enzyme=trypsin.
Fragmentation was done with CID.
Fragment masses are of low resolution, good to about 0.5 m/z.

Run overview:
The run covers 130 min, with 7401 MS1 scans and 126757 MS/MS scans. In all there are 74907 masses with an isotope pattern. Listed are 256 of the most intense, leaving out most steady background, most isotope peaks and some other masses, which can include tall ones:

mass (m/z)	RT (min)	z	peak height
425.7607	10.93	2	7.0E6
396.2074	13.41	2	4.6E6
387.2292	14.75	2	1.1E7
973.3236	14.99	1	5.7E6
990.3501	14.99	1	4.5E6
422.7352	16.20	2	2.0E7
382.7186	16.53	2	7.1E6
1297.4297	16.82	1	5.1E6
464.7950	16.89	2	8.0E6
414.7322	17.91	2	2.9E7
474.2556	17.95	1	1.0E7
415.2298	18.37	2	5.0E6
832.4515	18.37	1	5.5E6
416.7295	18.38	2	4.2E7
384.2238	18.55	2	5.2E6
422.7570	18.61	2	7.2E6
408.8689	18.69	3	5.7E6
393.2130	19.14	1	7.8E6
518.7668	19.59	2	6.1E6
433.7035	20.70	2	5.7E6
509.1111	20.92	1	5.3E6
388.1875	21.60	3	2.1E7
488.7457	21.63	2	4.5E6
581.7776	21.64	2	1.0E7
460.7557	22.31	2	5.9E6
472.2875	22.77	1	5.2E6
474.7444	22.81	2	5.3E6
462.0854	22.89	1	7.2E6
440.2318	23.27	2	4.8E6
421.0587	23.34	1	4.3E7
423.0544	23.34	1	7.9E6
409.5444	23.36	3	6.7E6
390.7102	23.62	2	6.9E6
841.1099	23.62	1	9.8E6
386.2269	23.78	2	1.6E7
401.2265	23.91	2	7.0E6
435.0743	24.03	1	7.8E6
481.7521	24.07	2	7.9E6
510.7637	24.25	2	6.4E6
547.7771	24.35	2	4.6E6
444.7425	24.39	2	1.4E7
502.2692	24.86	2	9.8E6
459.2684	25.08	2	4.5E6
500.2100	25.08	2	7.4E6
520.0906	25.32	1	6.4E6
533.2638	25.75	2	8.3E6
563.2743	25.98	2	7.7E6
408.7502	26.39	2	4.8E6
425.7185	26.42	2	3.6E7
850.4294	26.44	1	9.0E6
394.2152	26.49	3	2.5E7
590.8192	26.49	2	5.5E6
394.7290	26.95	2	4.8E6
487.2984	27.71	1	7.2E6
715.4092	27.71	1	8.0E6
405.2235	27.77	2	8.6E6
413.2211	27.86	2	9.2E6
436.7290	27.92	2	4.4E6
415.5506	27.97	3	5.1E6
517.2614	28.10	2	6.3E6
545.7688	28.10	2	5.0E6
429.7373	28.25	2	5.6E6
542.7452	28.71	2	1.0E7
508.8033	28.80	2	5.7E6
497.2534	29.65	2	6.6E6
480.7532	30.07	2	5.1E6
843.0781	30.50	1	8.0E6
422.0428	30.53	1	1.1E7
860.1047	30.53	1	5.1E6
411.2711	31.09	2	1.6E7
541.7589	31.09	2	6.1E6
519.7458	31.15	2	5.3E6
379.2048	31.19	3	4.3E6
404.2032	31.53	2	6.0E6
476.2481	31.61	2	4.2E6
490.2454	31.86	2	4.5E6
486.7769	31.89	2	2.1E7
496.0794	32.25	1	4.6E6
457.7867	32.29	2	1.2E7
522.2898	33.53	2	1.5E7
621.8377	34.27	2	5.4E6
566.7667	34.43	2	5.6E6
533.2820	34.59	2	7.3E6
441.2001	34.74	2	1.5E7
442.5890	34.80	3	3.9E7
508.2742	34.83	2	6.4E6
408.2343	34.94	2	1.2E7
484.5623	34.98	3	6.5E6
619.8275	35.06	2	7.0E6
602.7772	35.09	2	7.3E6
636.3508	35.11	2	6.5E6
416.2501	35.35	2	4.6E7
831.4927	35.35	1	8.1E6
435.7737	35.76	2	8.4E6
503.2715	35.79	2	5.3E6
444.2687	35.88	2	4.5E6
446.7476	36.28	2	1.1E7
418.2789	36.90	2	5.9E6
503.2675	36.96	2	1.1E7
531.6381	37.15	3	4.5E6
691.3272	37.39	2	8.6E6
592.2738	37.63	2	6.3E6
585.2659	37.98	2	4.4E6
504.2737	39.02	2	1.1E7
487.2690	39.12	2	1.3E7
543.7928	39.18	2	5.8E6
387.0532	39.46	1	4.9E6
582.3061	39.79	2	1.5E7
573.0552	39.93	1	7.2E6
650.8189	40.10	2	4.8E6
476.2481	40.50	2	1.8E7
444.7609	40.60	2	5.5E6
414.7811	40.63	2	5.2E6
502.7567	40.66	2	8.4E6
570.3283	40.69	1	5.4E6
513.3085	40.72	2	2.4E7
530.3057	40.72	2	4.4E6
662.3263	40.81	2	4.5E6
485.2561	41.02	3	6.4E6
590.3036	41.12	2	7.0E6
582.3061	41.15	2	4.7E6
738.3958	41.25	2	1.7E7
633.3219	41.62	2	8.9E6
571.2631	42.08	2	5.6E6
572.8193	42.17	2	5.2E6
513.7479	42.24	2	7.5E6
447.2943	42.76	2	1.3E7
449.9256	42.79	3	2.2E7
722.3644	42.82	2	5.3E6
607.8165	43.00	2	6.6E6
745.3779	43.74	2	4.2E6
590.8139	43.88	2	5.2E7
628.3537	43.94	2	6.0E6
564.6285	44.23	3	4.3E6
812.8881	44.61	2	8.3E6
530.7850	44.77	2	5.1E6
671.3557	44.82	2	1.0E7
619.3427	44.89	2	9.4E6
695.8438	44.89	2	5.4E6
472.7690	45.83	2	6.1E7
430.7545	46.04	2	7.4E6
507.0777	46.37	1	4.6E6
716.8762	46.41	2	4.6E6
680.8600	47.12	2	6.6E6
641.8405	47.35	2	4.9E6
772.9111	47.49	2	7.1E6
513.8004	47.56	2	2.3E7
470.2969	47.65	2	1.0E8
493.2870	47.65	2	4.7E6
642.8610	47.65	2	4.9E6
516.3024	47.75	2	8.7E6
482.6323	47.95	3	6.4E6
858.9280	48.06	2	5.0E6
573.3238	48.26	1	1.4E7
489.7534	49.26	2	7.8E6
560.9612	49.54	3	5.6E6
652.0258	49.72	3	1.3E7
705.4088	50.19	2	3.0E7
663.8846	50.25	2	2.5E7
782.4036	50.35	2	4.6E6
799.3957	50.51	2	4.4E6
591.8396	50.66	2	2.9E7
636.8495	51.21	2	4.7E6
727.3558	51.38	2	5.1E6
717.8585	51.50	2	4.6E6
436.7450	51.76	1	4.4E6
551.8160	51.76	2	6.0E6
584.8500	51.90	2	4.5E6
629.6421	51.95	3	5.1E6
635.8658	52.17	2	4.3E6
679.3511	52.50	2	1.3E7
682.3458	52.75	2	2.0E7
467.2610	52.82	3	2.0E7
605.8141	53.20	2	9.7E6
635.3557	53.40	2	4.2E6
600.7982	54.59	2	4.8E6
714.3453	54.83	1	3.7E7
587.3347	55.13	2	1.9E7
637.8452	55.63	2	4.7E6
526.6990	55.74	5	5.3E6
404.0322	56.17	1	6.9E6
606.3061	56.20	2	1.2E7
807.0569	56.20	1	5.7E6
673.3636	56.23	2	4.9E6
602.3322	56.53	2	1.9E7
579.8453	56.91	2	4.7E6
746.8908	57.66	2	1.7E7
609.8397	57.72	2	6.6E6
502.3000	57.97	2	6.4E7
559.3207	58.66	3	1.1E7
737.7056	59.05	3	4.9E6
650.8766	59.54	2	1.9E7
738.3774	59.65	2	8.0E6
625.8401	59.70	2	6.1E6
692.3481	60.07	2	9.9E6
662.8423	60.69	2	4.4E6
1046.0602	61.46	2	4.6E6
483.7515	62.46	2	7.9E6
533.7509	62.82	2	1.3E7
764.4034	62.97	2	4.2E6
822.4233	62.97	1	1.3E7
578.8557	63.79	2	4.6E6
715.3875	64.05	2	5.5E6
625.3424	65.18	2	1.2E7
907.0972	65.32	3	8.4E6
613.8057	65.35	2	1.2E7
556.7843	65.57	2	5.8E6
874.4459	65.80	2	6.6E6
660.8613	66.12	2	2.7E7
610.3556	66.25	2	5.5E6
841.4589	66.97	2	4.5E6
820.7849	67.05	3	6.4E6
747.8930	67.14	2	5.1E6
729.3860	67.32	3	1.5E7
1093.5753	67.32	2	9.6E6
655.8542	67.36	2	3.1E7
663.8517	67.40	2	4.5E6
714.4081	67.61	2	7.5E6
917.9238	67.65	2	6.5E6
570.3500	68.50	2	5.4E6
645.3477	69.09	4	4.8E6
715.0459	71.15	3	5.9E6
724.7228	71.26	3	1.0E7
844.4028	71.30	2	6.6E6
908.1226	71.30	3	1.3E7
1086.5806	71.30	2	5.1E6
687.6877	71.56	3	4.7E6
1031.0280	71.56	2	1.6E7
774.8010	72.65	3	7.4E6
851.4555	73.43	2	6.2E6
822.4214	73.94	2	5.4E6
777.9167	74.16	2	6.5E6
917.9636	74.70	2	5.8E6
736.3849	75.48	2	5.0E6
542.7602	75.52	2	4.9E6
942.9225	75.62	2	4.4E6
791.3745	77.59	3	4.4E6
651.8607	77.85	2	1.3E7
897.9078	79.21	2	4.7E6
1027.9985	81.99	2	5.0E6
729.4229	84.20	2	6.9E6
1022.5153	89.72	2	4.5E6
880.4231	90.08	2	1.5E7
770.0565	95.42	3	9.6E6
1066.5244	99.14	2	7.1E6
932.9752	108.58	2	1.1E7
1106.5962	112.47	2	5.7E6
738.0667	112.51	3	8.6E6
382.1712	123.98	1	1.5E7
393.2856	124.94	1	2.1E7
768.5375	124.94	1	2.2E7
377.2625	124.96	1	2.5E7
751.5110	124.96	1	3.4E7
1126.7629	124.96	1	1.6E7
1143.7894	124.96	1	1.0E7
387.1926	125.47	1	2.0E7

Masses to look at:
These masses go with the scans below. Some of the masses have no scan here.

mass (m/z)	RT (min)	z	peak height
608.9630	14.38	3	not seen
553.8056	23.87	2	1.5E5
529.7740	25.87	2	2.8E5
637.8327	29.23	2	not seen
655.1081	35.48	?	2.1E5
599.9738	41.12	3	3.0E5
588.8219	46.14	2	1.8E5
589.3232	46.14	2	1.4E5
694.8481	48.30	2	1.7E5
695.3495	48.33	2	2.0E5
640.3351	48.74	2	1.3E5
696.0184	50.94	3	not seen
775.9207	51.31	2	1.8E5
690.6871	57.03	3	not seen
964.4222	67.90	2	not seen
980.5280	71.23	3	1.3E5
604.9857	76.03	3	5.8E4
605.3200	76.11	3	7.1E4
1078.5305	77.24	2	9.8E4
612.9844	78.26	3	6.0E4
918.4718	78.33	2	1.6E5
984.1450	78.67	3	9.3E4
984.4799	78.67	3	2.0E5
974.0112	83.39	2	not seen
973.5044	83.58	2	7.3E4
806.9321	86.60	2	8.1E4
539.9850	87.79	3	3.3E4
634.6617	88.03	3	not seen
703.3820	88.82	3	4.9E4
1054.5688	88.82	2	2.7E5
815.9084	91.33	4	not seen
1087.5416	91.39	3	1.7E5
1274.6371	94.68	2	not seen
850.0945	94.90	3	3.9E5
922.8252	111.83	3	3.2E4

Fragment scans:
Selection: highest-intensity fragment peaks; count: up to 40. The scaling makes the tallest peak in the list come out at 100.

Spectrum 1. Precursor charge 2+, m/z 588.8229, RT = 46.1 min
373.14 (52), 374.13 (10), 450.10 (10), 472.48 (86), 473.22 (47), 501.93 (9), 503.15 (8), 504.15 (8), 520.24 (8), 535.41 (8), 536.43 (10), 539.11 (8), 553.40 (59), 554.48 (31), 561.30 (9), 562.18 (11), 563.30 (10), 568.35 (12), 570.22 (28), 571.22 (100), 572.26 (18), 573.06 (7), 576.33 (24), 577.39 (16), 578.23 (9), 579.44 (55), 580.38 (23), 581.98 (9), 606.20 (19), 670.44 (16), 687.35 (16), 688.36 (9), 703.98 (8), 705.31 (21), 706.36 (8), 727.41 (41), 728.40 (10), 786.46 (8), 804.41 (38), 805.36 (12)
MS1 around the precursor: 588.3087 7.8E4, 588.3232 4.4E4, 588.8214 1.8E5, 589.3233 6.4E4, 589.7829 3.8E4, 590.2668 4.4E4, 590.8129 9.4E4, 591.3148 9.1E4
Ion assignments: y3 373.14, y5 571.22, y6 670.44, y7 727.41, y10++ 501.93, b5 450.10, b7 606.20, b8 705.31, b9 804.41, b8-H2O 687.35, b9-H2O 786.46, prec-H2O++ 579.44, y3 isotope 374.13, y5 isotope 572.26, b8-H2O isotope 688.36, b8 isotope 706.36, y7 isotope 728.40, b9 isotope 805.36
Candidate sequences:
#1 SSAGFGVVVPTR - 0.95

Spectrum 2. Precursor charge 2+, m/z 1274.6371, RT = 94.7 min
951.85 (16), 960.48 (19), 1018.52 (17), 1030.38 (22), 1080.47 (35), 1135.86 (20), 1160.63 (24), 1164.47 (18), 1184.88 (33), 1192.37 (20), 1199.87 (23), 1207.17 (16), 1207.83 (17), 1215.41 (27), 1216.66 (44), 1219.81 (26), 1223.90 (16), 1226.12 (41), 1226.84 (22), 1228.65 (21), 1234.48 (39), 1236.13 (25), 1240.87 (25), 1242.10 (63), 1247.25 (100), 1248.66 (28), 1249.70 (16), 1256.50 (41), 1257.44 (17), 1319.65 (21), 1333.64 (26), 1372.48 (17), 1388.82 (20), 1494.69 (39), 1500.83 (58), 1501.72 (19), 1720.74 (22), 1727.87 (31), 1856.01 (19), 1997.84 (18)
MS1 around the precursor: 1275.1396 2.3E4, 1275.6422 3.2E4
Ion assignments: y14 1500.83, y17 1727.87, y19 1856.01, b13 1234.48, b14 1333.64, b17 1720.74, b11-H2O 1030.38, y14 isotope 1501.72
Candidate sequences:
#1 ITDDFTGAGAVGEVC(cam)QVIGAVVDVR - 0.90

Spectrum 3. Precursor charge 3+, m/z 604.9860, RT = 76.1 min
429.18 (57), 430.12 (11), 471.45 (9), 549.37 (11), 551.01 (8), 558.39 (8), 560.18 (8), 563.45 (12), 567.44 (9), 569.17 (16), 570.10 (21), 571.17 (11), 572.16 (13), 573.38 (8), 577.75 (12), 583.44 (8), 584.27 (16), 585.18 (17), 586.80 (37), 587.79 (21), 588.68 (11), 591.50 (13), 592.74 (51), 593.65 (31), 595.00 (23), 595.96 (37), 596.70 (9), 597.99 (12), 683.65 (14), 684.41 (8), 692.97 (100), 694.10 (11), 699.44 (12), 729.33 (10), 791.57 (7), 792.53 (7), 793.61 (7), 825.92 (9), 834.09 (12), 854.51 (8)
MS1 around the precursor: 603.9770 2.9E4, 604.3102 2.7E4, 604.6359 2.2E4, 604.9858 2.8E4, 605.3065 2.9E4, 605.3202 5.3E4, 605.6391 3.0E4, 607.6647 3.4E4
Ion assignments: y4 429.18, y5 585.18, y11++ 592.74, b7 729.33, b9++ 471.45, b11++ 558.39, b13++ 692.97, b16++ 834.09, y8-H2O 854.51, y11-H2O++ 583.44, y4 isotope 430.12
Candidate sequences:
#1 DSALQDVVLSSLRPGQQ - 0.25

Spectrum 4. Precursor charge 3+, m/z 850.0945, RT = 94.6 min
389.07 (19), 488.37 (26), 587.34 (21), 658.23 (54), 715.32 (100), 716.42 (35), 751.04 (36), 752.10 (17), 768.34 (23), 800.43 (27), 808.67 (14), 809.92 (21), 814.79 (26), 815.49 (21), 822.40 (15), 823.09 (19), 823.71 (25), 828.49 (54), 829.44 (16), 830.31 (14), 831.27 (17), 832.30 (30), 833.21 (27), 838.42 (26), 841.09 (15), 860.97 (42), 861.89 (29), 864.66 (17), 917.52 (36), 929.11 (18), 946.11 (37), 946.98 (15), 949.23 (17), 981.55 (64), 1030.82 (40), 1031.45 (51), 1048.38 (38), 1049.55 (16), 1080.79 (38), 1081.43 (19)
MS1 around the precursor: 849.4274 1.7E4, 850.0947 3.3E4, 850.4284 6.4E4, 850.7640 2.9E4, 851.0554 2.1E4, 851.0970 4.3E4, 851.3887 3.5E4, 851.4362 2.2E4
Ion assignments: y3 389.07, y4 488.37, y5 587.34, y7 715.32, y8 828.49, y14++ 751.04, y15++ 800.43, y17++ 864.66, b10 949.23, b11 1048.38, b17++ 860.97, b18++ 917.52, b19++ 946.11, b20++ 981.55, b21++ 1031.45, b22++ 1080.79, y6 or y12++ 658.23, y7 isotope 716.42, y8 isotope 829.44, b11 isotope 1049.55
Candidate sequences:
#1 ITDDFTGAGAVGEVC(cam)QVIGAVVDVR - 0.90

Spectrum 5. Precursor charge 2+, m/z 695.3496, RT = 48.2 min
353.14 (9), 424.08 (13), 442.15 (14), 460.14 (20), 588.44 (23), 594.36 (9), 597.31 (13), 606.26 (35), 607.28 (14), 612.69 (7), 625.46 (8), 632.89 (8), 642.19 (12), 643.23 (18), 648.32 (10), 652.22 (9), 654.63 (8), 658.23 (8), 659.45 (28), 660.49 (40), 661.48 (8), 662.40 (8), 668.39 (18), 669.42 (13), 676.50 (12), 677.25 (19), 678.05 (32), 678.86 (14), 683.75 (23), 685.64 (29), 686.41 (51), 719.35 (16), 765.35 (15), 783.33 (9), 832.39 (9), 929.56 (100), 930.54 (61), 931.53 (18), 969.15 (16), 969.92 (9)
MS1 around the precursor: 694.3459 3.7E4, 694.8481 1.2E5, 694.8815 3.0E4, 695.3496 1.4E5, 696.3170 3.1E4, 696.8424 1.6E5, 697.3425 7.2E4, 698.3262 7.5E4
Ion assignments: y6 606.26, y7 719.35, y8 832.39, y9 929.56, b5 460.14, b8 783.33, b5-H2O 442.15, b7-H2O 652.22, b8-H2O 765.35, prec-H2O++ 685.64, y6 isotope 607.28, y9 isotope 930.54
Candidate sequences:
#1 EGDSAPLISDSLGK picked at isotope +1 - 0.90

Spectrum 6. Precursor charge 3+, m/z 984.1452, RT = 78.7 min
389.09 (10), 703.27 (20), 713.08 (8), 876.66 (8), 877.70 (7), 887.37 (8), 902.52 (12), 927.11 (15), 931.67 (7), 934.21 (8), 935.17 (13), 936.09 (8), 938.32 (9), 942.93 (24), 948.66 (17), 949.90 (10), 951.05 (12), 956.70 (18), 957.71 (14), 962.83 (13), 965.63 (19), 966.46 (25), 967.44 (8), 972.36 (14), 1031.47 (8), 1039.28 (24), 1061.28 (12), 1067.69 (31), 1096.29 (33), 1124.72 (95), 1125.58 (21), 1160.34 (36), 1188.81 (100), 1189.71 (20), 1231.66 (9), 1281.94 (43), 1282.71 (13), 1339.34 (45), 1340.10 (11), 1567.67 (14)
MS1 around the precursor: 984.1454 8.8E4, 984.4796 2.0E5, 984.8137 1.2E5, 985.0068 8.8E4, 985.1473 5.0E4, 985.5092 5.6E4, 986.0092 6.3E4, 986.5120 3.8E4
Ion assignments: y14++ 713.08, y17++ 876.66, y20++ 1039.28, y21++ 1067.69, y22++ 1096.29, y23++ 1124.72, y24++ 1160.34, y25++ 1188.81, y26++ 1281.94, y27++ 1339.34, b3 389.09, b6 703.27, b19-H2O++ 927.11
Candidate sequences:
#1 C(cam)LDWGAGGGPDLIVDDGGDATLLIHEGVK - 0.90

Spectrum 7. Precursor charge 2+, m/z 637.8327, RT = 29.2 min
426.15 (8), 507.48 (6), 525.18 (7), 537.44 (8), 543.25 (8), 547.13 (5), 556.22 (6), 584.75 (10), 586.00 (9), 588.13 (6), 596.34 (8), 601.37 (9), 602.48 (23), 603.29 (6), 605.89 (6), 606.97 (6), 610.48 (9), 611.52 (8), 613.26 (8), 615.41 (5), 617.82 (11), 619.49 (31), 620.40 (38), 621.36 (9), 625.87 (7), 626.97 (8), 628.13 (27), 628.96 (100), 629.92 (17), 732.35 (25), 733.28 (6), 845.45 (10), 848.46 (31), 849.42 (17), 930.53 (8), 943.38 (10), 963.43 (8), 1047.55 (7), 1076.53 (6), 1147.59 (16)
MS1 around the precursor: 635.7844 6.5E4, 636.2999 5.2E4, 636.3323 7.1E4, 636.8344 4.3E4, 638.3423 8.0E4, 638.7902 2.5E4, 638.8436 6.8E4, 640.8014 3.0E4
Ion assignments: y5 547.13, y7 732.35, y8 845.45, y10 1047.55, b5 543.25, b5-H2O 525.18, prec-H2O++ 628.96, y7 isotope 733.28
Candidate sequences:
#1 INTTIGQDPTSK - 0.70

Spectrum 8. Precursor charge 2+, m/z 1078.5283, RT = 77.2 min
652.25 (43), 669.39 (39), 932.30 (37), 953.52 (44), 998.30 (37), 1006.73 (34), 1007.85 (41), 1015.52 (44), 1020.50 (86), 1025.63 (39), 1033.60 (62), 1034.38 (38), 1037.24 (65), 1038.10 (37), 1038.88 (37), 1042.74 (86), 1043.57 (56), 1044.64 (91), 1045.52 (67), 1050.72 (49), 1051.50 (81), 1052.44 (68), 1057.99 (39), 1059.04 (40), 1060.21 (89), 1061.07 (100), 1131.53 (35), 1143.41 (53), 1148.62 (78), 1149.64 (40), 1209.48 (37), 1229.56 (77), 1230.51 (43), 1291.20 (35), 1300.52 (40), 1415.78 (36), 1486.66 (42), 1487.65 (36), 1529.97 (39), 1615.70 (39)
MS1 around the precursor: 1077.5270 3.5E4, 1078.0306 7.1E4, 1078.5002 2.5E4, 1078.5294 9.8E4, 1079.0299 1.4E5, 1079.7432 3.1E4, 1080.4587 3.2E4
Ion assignments: y6 652.25, y9 953.52, y11 1229.56, y11 isotope 1230.51
Candidate sequences:
#1 IQDINETIFEETATAASFR - 0.60

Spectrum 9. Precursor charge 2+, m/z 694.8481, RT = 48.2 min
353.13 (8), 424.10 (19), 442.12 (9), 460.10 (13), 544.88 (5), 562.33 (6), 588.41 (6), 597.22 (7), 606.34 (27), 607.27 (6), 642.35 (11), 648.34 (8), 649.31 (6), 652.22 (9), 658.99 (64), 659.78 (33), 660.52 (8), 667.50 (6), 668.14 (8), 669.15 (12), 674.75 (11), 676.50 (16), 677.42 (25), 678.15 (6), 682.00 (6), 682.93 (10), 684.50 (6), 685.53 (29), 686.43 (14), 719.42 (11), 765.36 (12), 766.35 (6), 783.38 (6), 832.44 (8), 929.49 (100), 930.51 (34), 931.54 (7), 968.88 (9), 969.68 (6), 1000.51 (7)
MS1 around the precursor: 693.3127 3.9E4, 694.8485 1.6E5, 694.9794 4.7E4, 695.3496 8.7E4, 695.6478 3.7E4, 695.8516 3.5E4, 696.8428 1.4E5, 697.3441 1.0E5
Ion assignments: y6 606.34, y7 719.42, y8 832.44, y9 929.49, y10 1000.51, b5 460.10, b8 783.38, y6-H2O 588.41, b5-H2O 442.12, b7-H2O 652.22, b8-H2O 765.36, y6 isotope 607.27, y9 isotope 930.51
Candidate sequences:
#1 EGDSAPLISDSLGK - 0.90

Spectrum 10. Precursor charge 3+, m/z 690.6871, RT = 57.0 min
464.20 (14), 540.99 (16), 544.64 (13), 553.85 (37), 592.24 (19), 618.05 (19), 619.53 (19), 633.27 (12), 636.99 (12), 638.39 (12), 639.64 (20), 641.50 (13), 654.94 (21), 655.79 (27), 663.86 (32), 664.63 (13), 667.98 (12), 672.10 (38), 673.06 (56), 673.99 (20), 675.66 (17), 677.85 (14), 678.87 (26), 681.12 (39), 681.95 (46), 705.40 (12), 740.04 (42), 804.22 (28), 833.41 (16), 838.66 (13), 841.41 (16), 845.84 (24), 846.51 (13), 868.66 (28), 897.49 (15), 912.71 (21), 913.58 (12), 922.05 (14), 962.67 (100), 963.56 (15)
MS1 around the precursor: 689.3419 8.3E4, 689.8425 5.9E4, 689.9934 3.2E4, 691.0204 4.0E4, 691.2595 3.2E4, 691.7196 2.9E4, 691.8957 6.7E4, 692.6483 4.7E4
Ion assignments: y4 464.20, y5 592.24, y6 705.40, y7 833.41, b7 681.12, b12++ 553.85, b13++ 619.53, b15++ 740.04, b16++ 804.22, b17++ 868.66, b19++ 962.67
Candidate sequences:
#1 SQVHAASGAIALMQLQEGMK - 0.90

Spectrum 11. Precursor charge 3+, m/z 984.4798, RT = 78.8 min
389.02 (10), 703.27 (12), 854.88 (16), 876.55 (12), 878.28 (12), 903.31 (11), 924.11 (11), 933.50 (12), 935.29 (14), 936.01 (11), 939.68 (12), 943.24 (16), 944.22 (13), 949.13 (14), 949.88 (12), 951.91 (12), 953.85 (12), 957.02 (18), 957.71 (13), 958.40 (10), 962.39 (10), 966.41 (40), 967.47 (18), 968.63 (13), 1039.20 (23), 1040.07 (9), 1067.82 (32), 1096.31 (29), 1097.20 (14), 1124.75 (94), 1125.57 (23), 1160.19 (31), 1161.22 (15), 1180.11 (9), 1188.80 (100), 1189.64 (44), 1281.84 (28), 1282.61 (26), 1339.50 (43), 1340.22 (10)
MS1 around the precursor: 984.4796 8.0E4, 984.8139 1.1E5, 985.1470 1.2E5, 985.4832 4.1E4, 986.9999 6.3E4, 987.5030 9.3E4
Ion assignments: y17++ 876.55, y18++ 933.50, y20++ 1039.20, y21++ 1067.82, y22++ 1096.31, y23++ 1124.75, y24++ 1160.19, y25++ 1188.80, y26++ 1281.84, y26+++ 854.88, y27++ 1339.50, b3 389.02, b6 703.27, b18++ 878.28, b19++ 936.01, y18-H2O++ 924.11, b20-H2O++ 962.39
Candidate sequences:
#1 C(cam)LDWGAGGGPDLIVDDGGDATLLIHEGVK picked at isotope +1 - 0.90

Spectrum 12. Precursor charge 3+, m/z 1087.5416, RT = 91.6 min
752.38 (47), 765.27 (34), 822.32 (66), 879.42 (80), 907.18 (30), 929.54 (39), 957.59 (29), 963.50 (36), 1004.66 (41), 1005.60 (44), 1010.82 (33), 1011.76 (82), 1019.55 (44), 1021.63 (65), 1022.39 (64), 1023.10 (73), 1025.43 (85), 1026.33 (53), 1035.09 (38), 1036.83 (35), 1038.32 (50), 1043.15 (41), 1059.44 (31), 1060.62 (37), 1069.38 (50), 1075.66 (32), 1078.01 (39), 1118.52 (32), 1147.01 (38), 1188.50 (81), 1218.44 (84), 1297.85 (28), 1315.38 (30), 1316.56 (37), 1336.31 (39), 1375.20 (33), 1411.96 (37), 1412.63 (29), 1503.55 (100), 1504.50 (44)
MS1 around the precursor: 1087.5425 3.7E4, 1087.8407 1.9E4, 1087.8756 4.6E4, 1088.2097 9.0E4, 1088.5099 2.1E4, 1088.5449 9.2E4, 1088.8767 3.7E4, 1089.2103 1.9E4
Ion assignments: y9 1025.43, y10 1188.50, y13 1503.55, y25++ 1411.96, b11 1218.44, b14++ 765.27, b15++ 822.32, b16++ 879.42, b18++ 963.50, b19++ 1036.83, b20++ 1118.52, b21++ 1147.01, b12-H2O 1297.85, b13-H2O 1412.63, y9 isotope 1026.33, y13 isotope 1504.50
Candidate sequences:
#1 LDPLGLEQRPVPDVLDPAFYGFSESDLDR - 0.90

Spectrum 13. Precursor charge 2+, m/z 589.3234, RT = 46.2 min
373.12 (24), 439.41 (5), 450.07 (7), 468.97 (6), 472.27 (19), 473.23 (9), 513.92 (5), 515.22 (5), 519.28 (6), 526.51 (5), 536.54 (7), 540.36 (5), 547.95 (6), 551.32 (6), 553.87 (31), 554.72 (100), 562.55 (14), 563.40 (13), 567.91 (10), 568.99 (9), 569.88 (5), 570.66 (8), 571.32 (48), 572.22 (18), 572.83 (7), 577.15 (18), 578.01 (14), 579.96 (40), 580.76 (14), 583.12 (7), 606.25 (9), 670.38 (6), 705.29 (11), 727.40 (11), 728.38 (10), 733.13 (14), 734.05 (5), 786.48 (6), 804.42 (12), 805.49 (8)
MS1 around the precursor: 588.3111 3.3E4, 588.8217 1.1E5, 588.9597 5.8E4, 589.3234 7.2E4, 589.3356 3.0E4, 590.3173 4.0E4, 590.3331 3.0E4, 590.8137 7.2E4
Ion assignments: y3 373.12, y4 472.27, y5 571.32, y6 670.38, y7 727.40, b5 450.07, b7 606.25, b8 705.29, b9 804.42, b9-H2O 786.48, prec-H2O++ 579.96, y5 isotope 572.22
Candidate sequences:
#1 SSAGFGVVVPTR picked at isotope +1 - 0.85

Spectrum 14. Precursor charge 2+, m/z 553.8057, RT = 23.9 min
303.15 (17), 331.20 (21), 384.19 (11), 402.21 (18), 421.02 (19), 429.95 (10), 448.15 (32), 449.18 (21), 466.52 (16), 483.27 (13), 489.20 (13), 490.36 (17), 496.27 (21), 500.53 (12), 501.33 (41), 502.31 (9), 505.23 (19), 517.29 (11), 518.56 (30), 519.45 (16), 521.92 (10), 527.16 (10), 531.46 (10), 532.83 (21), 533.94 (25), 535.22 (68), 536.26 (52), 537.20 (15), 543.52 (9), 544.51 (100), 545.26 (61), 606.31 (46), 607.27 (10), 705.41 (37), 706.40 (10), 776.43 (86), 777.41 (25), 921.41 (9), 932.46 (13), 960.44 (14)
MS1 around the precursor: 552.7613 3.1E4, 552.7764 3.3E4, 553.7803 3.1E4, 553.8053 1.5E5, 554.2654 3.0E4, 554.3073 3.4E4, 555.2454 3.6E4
Ion assignments: y5 505.23, y6 606.31, y7 705.41, y8 776.43, y10 932.46, b4 331.20, b5 402.21, b6 501.33, b11 960.44, b5-H2O 384.19, b6-H2O 483.27, a4 303.15, prec-H2O++ 544.51, b6 isotope 502.31, y6 isotope 607.27, y7 isotope 706.40, y8 isotope 777.41
Candidate sequences:
#1 SSGVAVTSTAVK - 0.99

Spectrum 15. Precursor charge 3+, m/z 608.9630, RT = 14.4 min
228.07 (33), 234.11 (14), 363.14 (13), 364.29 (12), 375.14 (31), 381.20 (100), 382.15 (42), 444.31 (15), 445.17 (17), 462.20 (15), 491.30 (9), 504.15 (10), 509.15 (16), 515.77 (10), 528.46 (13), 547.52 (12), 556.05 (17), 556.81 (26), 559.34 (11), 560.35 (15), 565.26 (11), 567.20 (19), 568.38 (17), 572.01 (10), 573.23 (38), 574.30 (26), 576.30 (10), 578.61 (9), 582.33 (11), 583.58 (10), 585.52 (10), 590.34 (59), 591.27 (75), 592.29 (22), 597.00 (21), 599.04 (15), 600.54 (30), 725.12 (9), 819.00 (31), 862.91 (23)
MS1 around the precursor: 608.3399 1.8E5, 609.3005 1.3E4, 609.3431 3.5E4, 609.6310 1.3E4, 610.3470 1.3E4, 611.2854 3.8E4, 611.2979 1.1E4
Ion assignments: -
Candidate sequences: unknown

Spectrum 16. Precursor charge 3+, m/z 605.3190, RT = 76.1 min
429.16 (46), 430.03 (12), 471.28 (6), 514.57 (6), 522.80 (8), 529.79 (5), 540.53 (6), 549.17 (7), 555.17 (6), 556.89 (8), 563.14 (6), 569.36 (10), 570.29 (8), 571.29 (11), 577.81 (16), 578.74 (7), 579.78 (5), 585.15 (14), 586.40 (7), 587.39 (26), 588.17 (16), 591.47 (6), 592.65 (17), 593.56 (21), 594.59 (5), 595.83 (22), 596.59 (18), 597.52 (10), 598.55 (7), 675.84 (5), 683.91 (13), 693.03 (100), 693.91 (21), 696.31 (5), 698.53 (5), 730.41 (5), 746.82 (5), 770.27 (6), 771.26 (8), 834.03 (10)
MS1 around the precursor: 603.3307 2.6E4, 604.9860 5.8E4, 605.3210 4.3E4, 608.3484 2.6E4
Ion assignments: -
Candidate sequences: not identified

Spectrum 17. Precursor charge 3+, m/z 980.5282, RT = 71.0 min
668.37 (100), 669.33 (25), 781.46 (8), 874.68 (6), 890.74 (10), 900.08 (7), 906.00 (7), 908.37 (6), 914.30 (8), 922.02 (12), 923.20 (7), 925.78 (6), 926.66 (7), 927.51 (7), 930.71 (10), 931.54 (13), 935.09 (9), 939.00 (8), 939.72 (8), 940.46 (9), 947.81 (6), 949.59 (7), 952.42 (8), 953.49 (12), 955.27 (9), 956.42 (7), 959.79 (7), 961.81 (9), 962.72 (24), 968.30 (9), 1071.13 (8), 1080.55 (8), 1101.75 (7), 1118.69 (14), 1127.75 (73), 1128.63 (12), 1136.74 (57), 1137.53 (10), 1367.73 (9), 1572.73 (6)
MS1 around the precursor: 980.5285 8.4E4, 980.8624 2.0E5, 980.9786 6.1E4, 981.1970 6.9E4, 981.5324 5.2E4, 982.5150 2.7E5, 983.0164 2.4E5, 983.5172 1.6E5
Ion assignments: y6 668.37, y7 781.46, y13 1367.73, y28+++ 947.81, b11 1101.75, b16 1572.73, b18++ 900.08, b19++ 949.59, b23++ 1136.74, b19-H2O++ 940.46, b22-H2O++ 1071.13, b23-H2O++ 1127.75, y6 isotope 669.33
Candidate sequences:
#1 VFSGGKPVDLTAESIAPEVSSSIPPSLVR - 0.90

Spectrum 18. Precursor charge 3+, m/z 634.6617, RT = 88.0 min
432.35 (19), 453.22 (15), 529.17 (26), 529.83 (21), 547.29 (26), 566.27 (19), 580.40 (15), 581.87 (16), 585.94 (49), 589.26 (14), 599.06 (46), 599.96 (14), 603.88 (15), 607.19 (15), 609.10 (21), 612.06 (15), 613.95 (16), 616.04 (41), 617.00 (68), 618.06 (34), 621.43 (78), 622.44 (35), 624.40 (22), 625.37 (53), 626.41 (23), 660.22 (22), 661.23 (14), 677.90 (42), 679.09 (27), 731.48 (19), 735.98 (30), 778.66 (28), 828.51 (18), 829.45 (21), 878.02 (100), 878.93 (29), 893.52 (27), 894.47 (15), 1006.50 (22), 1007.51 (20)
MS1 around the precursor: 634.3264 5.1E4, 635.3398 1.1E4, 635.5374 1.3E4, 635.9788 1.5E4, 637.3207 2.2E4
Ion assignments: y4 432.35, y5 547.29, y6 660.22, y7 731.48, b8 829.45, b11++ 585.94, b12++ 621.43, b13++ 677.90, b16++ 828.51, b17++ 878.02, b10++ or y5-H2O 529.17
Candidate sequences:
#1 HDTDAFAAVELALDSVVK picked at isotope +1 - 0.99

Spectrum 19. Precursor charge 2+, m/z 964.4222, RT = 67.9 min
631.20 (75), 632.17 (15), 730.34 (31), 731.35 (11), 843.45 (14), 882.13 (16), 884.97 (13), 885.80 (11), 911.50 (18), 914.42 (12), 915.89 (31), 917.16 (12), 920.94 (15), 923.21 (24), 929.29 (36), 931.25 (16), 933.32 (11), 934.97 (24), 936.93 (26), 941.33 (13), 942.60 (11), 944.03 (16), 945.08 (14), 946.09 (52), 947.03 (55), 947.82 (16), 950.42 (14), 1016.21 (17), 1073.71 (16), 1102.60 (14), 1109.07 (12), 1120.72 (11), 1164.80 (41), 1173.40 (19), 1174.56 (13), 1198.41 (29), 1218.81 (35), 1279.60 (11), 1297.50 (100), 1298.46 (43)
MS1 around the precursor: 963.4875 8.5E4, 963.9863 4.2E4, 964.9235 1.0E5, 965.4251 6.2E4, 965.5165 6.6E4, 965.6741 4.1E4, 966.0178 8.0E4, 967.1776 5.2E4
Ion assignments: y6 631.20, y7 730.34, y12 1173.40, b10 941.33, b13 1198.41, b14 1297.50, y6 isotope 632.17, y7 isotope 731.35, y12 isotope 1174.56, b14 isotope 1298.46
Candidate sequences:
#1 DAGPEDAVADADAVPDVETA - 0.90

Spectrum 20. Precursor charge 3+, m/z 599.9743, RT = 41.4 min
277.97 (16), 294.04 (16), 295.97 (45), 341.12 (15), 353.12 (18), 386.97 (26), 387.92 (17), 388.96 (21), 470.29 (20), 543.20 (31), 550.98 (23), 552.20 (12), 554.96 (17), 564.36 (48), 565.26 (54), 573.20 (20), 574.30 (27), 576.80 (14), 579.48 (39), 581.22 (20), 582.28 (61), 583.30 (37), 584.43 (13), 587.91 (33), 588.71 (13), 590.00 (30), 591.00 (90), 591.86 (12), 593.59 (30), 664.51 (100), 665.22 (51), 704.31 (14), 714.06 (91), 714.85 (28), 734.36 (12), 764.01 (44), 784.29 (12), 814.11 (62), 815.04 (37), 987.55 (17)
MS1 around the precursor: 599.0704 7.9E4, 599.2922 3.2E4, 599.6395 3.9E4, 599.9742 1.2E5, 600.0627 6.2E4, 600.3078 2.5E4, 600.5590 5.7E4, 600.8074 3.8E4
Ion assignments: y6 704.31, y9++ 550.98, y12++ 664.51, y13++ 714.06, y15++ 814.11, y15+++ 543.20, b5 470.29, b12++ 591.00, b4-H2O or y6++ 353.12, prec-H2O+++ 593.59
Candidate sequences:
#1 GITVVGAVC(cam)HVSNAEQR picked at isotope +1 - 0.55

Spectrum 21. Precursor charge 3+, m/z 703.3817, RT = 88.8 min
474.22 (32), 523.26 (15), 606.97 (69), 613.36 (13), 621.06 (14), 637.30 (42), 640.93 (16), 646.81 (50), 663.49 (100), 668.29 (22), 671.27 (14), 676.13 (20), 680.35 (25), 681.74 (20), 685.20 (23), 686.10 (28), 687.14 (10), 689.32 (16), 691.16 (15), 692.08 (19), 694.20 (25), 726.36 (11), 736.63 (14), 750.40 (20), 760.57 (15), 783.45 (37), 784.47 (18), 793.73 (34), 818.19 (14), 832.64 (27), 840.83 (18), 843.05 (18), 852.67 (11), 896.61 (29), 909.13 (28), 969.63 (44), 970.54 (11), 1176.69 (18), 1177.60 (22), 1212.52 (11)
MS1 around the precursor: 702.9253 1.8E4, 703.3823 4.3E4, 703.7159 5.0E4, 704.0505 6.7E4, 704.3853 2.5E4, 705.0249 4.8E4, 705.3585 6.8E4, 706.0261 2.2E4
Ion assignments: y4 474.22, y5 637.30, y6 750.40, y10 1212.52, y10++ 606.97, y11++ 663.49, y13++ 793.73, y14++ 843.05, y17++ 969.63, b6 523.26, b8 783.45, b9 896.61, b13++ 680.35, b14++ 736.63, b15++ 818.19, b12-H2O 1177.60, b8 isotope 784.47
Candidate sequences:
#1 GLPGVVFILPDSYLYPETK - 0.90

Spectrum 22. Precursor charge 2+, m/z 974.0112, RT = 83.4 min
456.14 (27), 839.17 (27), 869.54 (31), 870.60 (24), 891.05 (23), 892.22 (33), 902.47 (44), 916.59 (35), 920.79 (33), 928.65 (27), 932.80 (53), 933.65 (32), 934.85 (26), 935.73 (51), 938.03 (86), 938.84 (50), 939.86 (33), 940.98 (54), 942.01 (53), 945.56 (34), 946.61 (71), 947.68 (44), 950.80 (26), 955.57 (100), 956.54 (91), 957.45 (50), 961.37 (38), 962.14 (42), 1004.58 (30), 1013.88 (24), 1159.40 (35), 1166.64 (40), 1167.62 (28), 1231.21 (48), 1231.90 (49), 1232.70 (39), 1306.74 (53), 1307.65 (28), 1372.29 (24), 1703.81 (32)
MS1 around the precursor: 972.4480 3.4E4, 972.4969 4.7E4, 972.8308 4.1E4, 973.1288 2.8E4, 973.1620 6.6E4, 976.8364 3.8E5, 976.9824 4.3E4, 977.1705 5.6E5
Ion assignments: y8 902.47, y12 1306.74, b11 1159.40, y12 isotope 1307.65
Candidate sequences:
#1 DLIAQVSSETDPVSFLPK picked at isotope +1 - 0.55

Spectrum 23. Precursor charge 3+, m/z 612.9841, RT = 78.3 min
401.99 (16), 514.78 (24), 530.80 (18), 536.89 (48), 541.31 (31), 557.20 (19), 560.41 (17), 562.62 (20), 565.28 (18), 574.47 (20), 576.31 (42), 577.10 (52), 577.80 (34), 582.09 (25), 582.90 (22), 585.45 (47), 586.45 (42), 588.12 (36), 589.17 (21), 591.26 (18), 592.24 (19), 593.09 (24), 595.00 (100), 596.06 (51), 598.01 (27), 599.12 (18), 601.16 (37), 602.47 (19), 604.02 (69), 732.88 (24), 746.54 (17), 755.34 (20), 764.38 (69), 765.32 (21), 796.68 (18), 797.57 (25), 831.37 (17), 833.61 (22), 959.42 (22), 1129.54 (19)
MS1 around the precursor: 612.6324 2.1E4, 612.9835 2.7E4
Ion assignments: y5 576.31, y7 764.38, y10++ 541.31, y11++ 591.26, y16++ 833.61, b8 755.34, b10 959.42, b11++ 536.89, b12 1129.54, b12++ 565.28, b15++ 732.88, y7 isotope 765.32
Candidate sequences:
#1 AVGEELGVGFLGMGFQPK picked at isotope +1 - 0.90

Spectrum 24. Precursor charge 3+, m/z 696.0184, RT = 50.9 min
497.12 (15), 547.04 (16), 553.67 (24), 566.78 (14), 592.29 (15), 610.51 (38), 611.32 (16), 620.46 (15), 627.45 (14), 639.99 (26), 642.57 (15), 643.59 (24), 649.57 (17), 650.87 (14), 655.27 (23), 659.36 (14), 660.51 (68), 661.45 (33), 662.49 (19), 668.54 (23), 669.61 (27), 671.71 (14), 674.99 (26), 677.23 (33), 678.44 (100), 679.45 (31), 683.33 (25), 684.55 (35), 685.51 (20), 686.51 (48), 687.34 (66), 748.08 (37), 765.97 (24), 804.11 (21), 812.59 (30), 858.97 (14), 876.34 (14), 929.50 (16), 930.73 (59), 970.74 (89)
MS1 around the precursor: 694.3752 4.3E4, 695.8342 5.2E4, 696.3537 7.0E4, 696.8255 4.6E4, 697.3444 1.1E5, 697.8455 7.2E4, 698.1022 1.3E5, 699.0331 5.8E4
Relative to scan 10, the neutral mass is about 15.99 Da heavier. Recurring here: that scan's b12++ and y5. Shifted by that mass, divided by the ion's charge: scan 10's b13++ to 627.45, b15++ to 748.08, b17++ to 876.34, b19++ to 970.74.
Ion assignments: y5 592.29, y12++ 674.99, b11++ 497.12, b12++ 553.67, b13++ 627.45, b15++ 748.08, b17++ 876.34, b19++ 970.74
Candidate sequences:
#1 SQVHAASGAIALM(ox)QLQEGMK - 0.90

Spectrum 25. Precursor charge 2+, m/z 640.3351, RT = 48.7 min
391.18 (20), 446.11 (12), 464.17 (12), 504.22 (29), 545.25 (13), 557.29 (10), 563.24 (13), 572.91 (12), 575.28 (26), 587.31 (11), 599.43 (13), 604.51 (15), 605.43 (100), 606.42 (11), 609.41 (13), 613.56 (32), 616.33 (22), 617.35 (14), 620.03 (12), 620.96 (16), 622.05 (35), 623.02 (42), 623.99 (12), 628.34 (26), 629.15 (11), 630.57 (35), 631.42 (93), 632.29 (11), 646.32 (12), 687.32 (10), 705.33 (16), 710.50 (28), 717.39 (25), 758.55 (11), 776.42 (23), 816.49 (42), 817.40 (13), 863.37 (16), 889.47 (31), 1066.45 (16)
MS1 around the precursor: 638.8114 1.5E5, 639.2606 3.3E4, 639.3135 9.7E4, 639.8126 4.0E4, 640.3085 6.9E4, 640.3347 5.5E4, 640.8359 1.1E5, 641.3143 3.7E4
Ion assignments: y3 391.18, y4 504.22, y5 575.28, y6 646.32, y7 717.39, y8 816.49, b5 464.17, b6 563.24, b8 705.33, b9 776.42, b10 889.47, y5-H2O 557.29, y6-H2O 628.34, b5-H2O 446.11, b6-H2O 545.25, b7-H2O 616.33, b8-H2O 687.32, prec-H2O++ 631.42, y6-H2O isotope 629.15, y8 isotope 817.40
Candidate sequences:
#1 GSYGVVAAAIDTR - 0.99

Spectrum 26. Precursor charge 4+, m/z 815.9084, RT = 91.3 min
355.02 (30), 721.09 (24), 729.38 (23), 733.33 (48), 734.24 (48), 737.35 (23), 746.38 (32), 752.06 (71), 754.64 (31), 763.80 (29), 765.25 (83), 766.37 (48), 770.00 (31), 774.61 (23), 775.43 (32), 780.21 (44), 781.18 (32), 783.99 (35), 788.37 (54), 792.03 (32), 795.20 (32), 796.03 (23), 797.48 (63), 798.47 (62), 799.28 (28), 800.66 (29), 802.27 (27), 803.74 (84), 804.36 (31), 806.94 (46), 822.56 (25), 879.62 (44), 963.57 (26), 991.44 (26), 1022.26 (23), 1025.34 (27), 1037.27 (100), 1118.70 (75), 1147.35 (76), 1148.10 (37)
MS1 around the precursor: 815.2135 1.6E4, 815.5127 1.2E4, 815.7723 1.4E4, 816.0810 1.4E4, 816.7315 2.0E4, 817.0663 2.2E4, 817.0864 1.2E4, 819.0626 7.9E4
The same neutral mass as scan 12, in a different charge state and at about the same time. The peaks in common include that scan's b14++, b16++, b18++, b19++, b20++, b21++ and y9.
Ion assignments: y9 1025.34, y18++ 1022.26, b14++ 765.25, b16++ 879.62, b18++ 963.57, b19++ 1037.27, b20++ 1118.70, b21++ 1147.35
Candidate sequences:
#1 LDPLGLEQRPVPDVLDPAFYGFSESDLDR - 0.90

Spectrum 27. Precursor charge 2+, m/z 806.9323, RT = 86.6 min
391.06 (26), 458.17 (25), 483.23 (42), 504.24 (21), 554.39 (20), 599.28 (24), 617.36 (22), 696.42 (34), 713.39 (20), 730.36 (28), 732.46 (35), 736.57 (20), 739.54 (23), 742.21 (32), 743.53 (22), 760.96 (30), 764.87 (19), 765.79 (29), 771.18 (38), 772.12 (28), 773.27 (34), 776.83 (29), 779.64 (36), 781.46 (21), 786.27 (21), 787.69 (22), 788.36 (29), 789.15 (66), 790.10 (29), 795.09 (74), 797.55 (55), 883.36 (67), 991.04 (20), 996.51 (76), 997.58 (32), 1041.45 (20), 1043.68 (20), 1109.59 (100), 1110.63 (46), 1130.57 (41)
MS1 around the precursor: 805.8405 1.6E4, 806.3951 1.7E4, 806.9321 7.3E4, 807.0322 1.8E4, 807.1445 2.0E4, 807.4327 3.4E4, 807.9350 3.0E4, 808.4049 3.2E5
Ion assignments: y4 483.23, y5 554.39, y8 883.36, y9 996.51, y10 1109.59, b3 391.06, b4 504.24, b5 617.36, b6 730.36, b10 1130.57, b5-H2O 599.28, b6-NH3 713.39, b9-H2O 1041.45, prec-H2O++ 797.55, y9 isotope 997.58, y10 isotope 1110.63
Candidate sequences:
#1 EFNIILDDVAITHL - 0.99

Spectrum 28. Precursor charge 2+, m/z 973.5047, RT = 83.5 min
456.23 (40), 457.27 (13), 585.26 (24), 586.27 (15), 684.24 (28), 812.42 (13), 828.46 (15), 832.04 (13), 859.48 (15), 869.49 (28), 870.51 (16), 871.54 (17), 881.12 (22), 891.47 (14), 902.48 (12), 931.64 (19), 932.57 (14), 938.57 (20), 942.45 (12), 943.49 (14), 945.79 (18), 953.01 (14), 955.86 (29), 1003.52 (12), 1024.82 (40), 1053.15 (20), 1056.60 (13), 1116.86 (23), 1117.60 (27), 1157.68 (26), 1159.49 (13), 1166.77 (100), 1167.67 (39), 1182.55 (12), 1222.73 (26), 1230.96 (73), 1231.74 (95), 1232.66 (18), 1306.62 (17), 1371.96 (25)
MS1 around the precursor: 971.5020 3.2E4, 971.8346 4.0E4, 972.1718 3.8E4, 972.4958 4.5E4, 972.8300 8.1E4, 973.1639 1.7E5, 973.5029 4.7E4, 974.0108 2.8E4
Ion assignments: y8 902.48, y9 1003.52, y12 1306.62, y16++ 859.48, b9 943.49, b11 1159.49
Candidate sequences:
#1 DLIAQVSSETDPVSFLPK - 0.70

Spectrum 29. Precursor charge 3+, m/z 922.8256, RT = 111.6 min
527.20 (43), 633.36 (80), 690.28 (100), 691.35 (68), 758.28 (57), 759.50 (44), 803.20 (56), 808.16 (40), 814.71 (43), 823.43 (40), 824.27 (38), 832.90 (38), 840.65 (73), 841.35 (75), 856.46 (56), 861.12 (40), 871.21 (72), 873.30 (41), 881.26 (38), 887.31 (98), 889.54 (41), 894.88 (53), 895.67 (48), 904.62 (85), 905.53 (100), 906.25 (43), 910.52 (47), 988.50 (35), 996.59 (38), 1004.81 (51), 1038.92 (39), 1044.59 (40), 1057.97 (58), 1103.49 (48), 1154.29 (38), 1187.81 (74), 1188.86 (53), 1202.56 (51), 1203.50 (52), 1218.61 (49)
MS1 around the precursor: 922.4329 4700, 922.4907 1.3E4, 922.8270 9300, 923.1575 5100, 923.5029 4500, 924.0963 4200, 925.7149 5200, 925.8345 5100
Ion assignments: y6 633.36, y7 690.28, y8 803.20, y19++ 988.50, b8 889.54, b11 1202.56, y20++ or b19++ 1038.92, b10 or y21++ 1103.49
Candidate sequences:
#1 VVDFVETVDVVGALENYIIGSTAVQK picked at isotope +1 - 0.80

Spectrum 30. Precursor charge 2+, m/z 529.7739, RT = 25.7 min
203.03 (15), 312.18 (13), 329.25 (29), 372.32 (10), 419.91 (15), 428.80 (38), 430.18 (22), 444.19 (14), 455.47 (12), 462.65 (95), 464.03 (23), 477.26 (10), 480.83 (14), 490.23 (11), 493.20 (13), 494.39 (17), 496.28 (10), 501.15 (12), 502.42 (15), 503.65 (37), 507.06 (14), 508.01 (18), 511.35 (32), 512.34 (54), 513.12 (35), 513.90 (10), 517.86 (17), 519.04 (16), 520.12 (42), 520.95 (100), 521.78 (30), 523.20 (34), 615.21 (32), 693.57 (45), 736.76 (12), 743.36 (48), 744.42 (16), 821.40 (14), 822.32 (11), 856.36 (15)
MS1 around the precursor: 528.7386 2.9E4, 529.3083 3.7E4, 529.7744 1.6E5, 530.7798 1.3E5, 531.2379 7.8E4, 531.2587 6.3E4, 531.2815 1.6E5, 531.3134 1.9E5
Ion assignments: y3 329.25, y4 430.18, y5 501.15, y6 615.21, y7 743.36, y7++ 372.32, y8 856.36, y8++ 428.80, b2 203.03, b4 444.19, y3-NH3 312.18, prec-H2O++ 520.95, y7 isotope 744.42
Candidate sequences:
#1 MAIQNATGPR - 0.99

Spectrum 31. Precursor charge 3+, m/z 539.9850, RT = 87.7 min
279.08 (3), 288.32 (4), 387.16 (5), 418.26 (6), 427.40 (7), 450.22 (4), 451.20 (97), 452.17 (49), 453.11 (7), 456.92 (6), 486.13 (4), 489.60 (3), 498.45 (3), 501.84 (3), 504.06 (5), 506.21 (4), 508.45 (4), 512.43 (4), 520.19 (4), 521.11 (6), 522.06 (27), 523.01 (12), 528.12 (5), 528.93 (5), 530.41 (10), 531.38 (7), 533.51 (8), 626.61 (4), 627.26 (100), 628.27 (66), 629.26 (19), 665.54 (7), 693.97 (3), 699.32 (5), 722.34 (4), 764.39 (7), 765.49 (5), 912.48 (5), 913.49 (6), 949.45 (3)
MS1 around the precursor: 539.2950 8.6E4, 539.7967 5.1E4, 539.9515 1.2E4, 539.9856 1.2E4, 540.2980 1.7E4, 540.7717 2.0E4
Ion assignments: y2 288.32, y3 387.16, y6 764.39, b8++ 427.40, b12++ 665.54, prec-H2O+++ 533.51, y6 isotope 765.49
Candidate sequences:
#1 IVNALQTLYDVVIR picked at isotope +1 - 0.55

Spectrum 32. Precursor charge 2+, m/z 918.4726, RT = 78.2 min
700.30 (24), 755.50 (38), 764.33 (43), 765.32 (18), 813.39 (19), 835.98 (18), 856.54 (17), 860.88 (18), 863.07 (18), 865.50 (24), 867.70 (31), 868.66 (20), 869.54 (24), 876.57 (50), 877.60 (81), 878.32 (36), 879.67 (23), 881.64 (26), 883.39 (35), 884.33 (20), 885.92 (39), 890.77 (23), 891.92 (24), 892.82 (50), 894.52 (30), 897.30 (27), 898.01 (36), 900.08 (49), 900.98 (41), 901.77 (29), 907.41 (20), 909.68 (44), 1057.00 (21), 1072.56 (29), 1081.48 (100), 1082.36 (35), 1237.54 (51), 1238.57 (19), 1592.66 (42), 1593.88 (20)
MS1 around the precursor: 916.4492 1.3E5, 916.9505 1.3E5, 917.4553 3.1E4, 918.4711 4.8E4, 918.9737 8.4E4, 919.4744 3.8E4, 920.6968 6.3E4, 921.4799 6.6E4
Ion assignments: y7 764.33, y8 877.60, y10 1081.48, y12 1237.54, y17++ 883.39, b8 755.50, b11 1072.56, b16 1592.66, prec-H2O++ 909.68, y7 isotope 765.32, y10 isotope 1082.36, y12 isotope 1238.57
Candidate sequences:
#1 AVGEELGVGFLGMGFQPK - 0.90

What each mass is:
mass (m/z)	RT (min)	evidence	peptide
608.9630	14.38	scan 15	unknown
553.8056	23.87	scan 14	SSGVAVTSTAVK
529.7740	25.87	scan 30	MAIQNATGPR
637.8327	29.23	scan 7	INTTIGQDPTSK (uncertain)
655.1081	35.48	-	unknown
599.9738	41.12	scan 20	GITVVGAVC(cam)HVSNAEQR picked at isotope +1 (uncertain)
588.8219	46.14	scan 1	SSAGFGVVVPTR
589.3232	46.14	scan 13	SSAGFGVVVPTR picked at isotope +1
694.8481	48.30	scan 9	EGDSAPLISDSLGK
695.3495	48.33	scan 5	EGDSAPLISDSLGK picked at isotope +1
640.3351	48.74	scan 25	GSYGVVAAAIDTR
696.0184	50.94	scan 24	SQVHAASGAIALM(ox)QLQEGMK
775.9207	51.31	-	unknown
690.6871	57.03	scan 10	SQVHAASGAIALMQLQEGMK
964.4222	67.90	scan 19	DAGPEDAVADADAVPDVETA
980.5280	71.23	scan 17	VFSGGKPVDLTAESIAPEVSSSIPPSLVR
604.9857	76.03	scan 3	DSALQDVVLSSLRPGQQ (only a guess)
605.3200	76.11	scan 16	unknown
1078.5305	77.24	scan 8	IQDINETIFEETATAASFR (uncertain)
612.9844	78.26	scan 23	AVGEELGVGFLGMGFQPK picked at isotope +1
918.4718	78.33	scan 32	AVGEELGVGFLGMGFQPK
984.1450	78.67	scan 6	C(cam)LDWGAGGGPDLIVDDGGDATLLIHEGVK
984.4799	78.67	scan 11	C(cam)LDWGAGGGPDLIVDDGGDATLLIHEGVK picked at isotope +1
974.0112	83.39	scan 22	DLIAQVSSETDPVSFLPK picked at isotope +1 (uncertain)
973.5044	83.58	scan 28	DLIAQVSSETDPVSFLPK (uncertain)
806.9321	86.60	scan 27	EFNIILDDVAITHL
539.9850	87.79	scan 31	IVNALQTLYDVVIR picked at isotope +1 (uncertain)
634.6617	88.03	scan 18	HDTDAFAAVELALDSVVK picked at isotope +1
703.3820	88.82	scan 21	GLPGVVFILPDSYLYPETK
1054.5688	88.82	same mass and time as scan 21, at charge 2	GLPGVVFILPDSYLYPETK
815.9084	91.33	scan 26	LDPLGLEQRPVPDVLDPAFYGFSESDLDR
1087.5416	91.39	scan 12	LDPLGLEQRPVPDVLDPAFYGFSESDLDR
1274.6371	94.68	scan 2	ITDDFTGAGAVGEVC(cam)QVIGAVVDVR
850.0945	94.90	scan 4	ITDDFTGAGAVGEVC(cam)QVIGAVVDVR
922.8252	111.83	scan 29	VVDFVETVDVVGALENYIIGSTAVQK picked at isotope +1 (uncertain)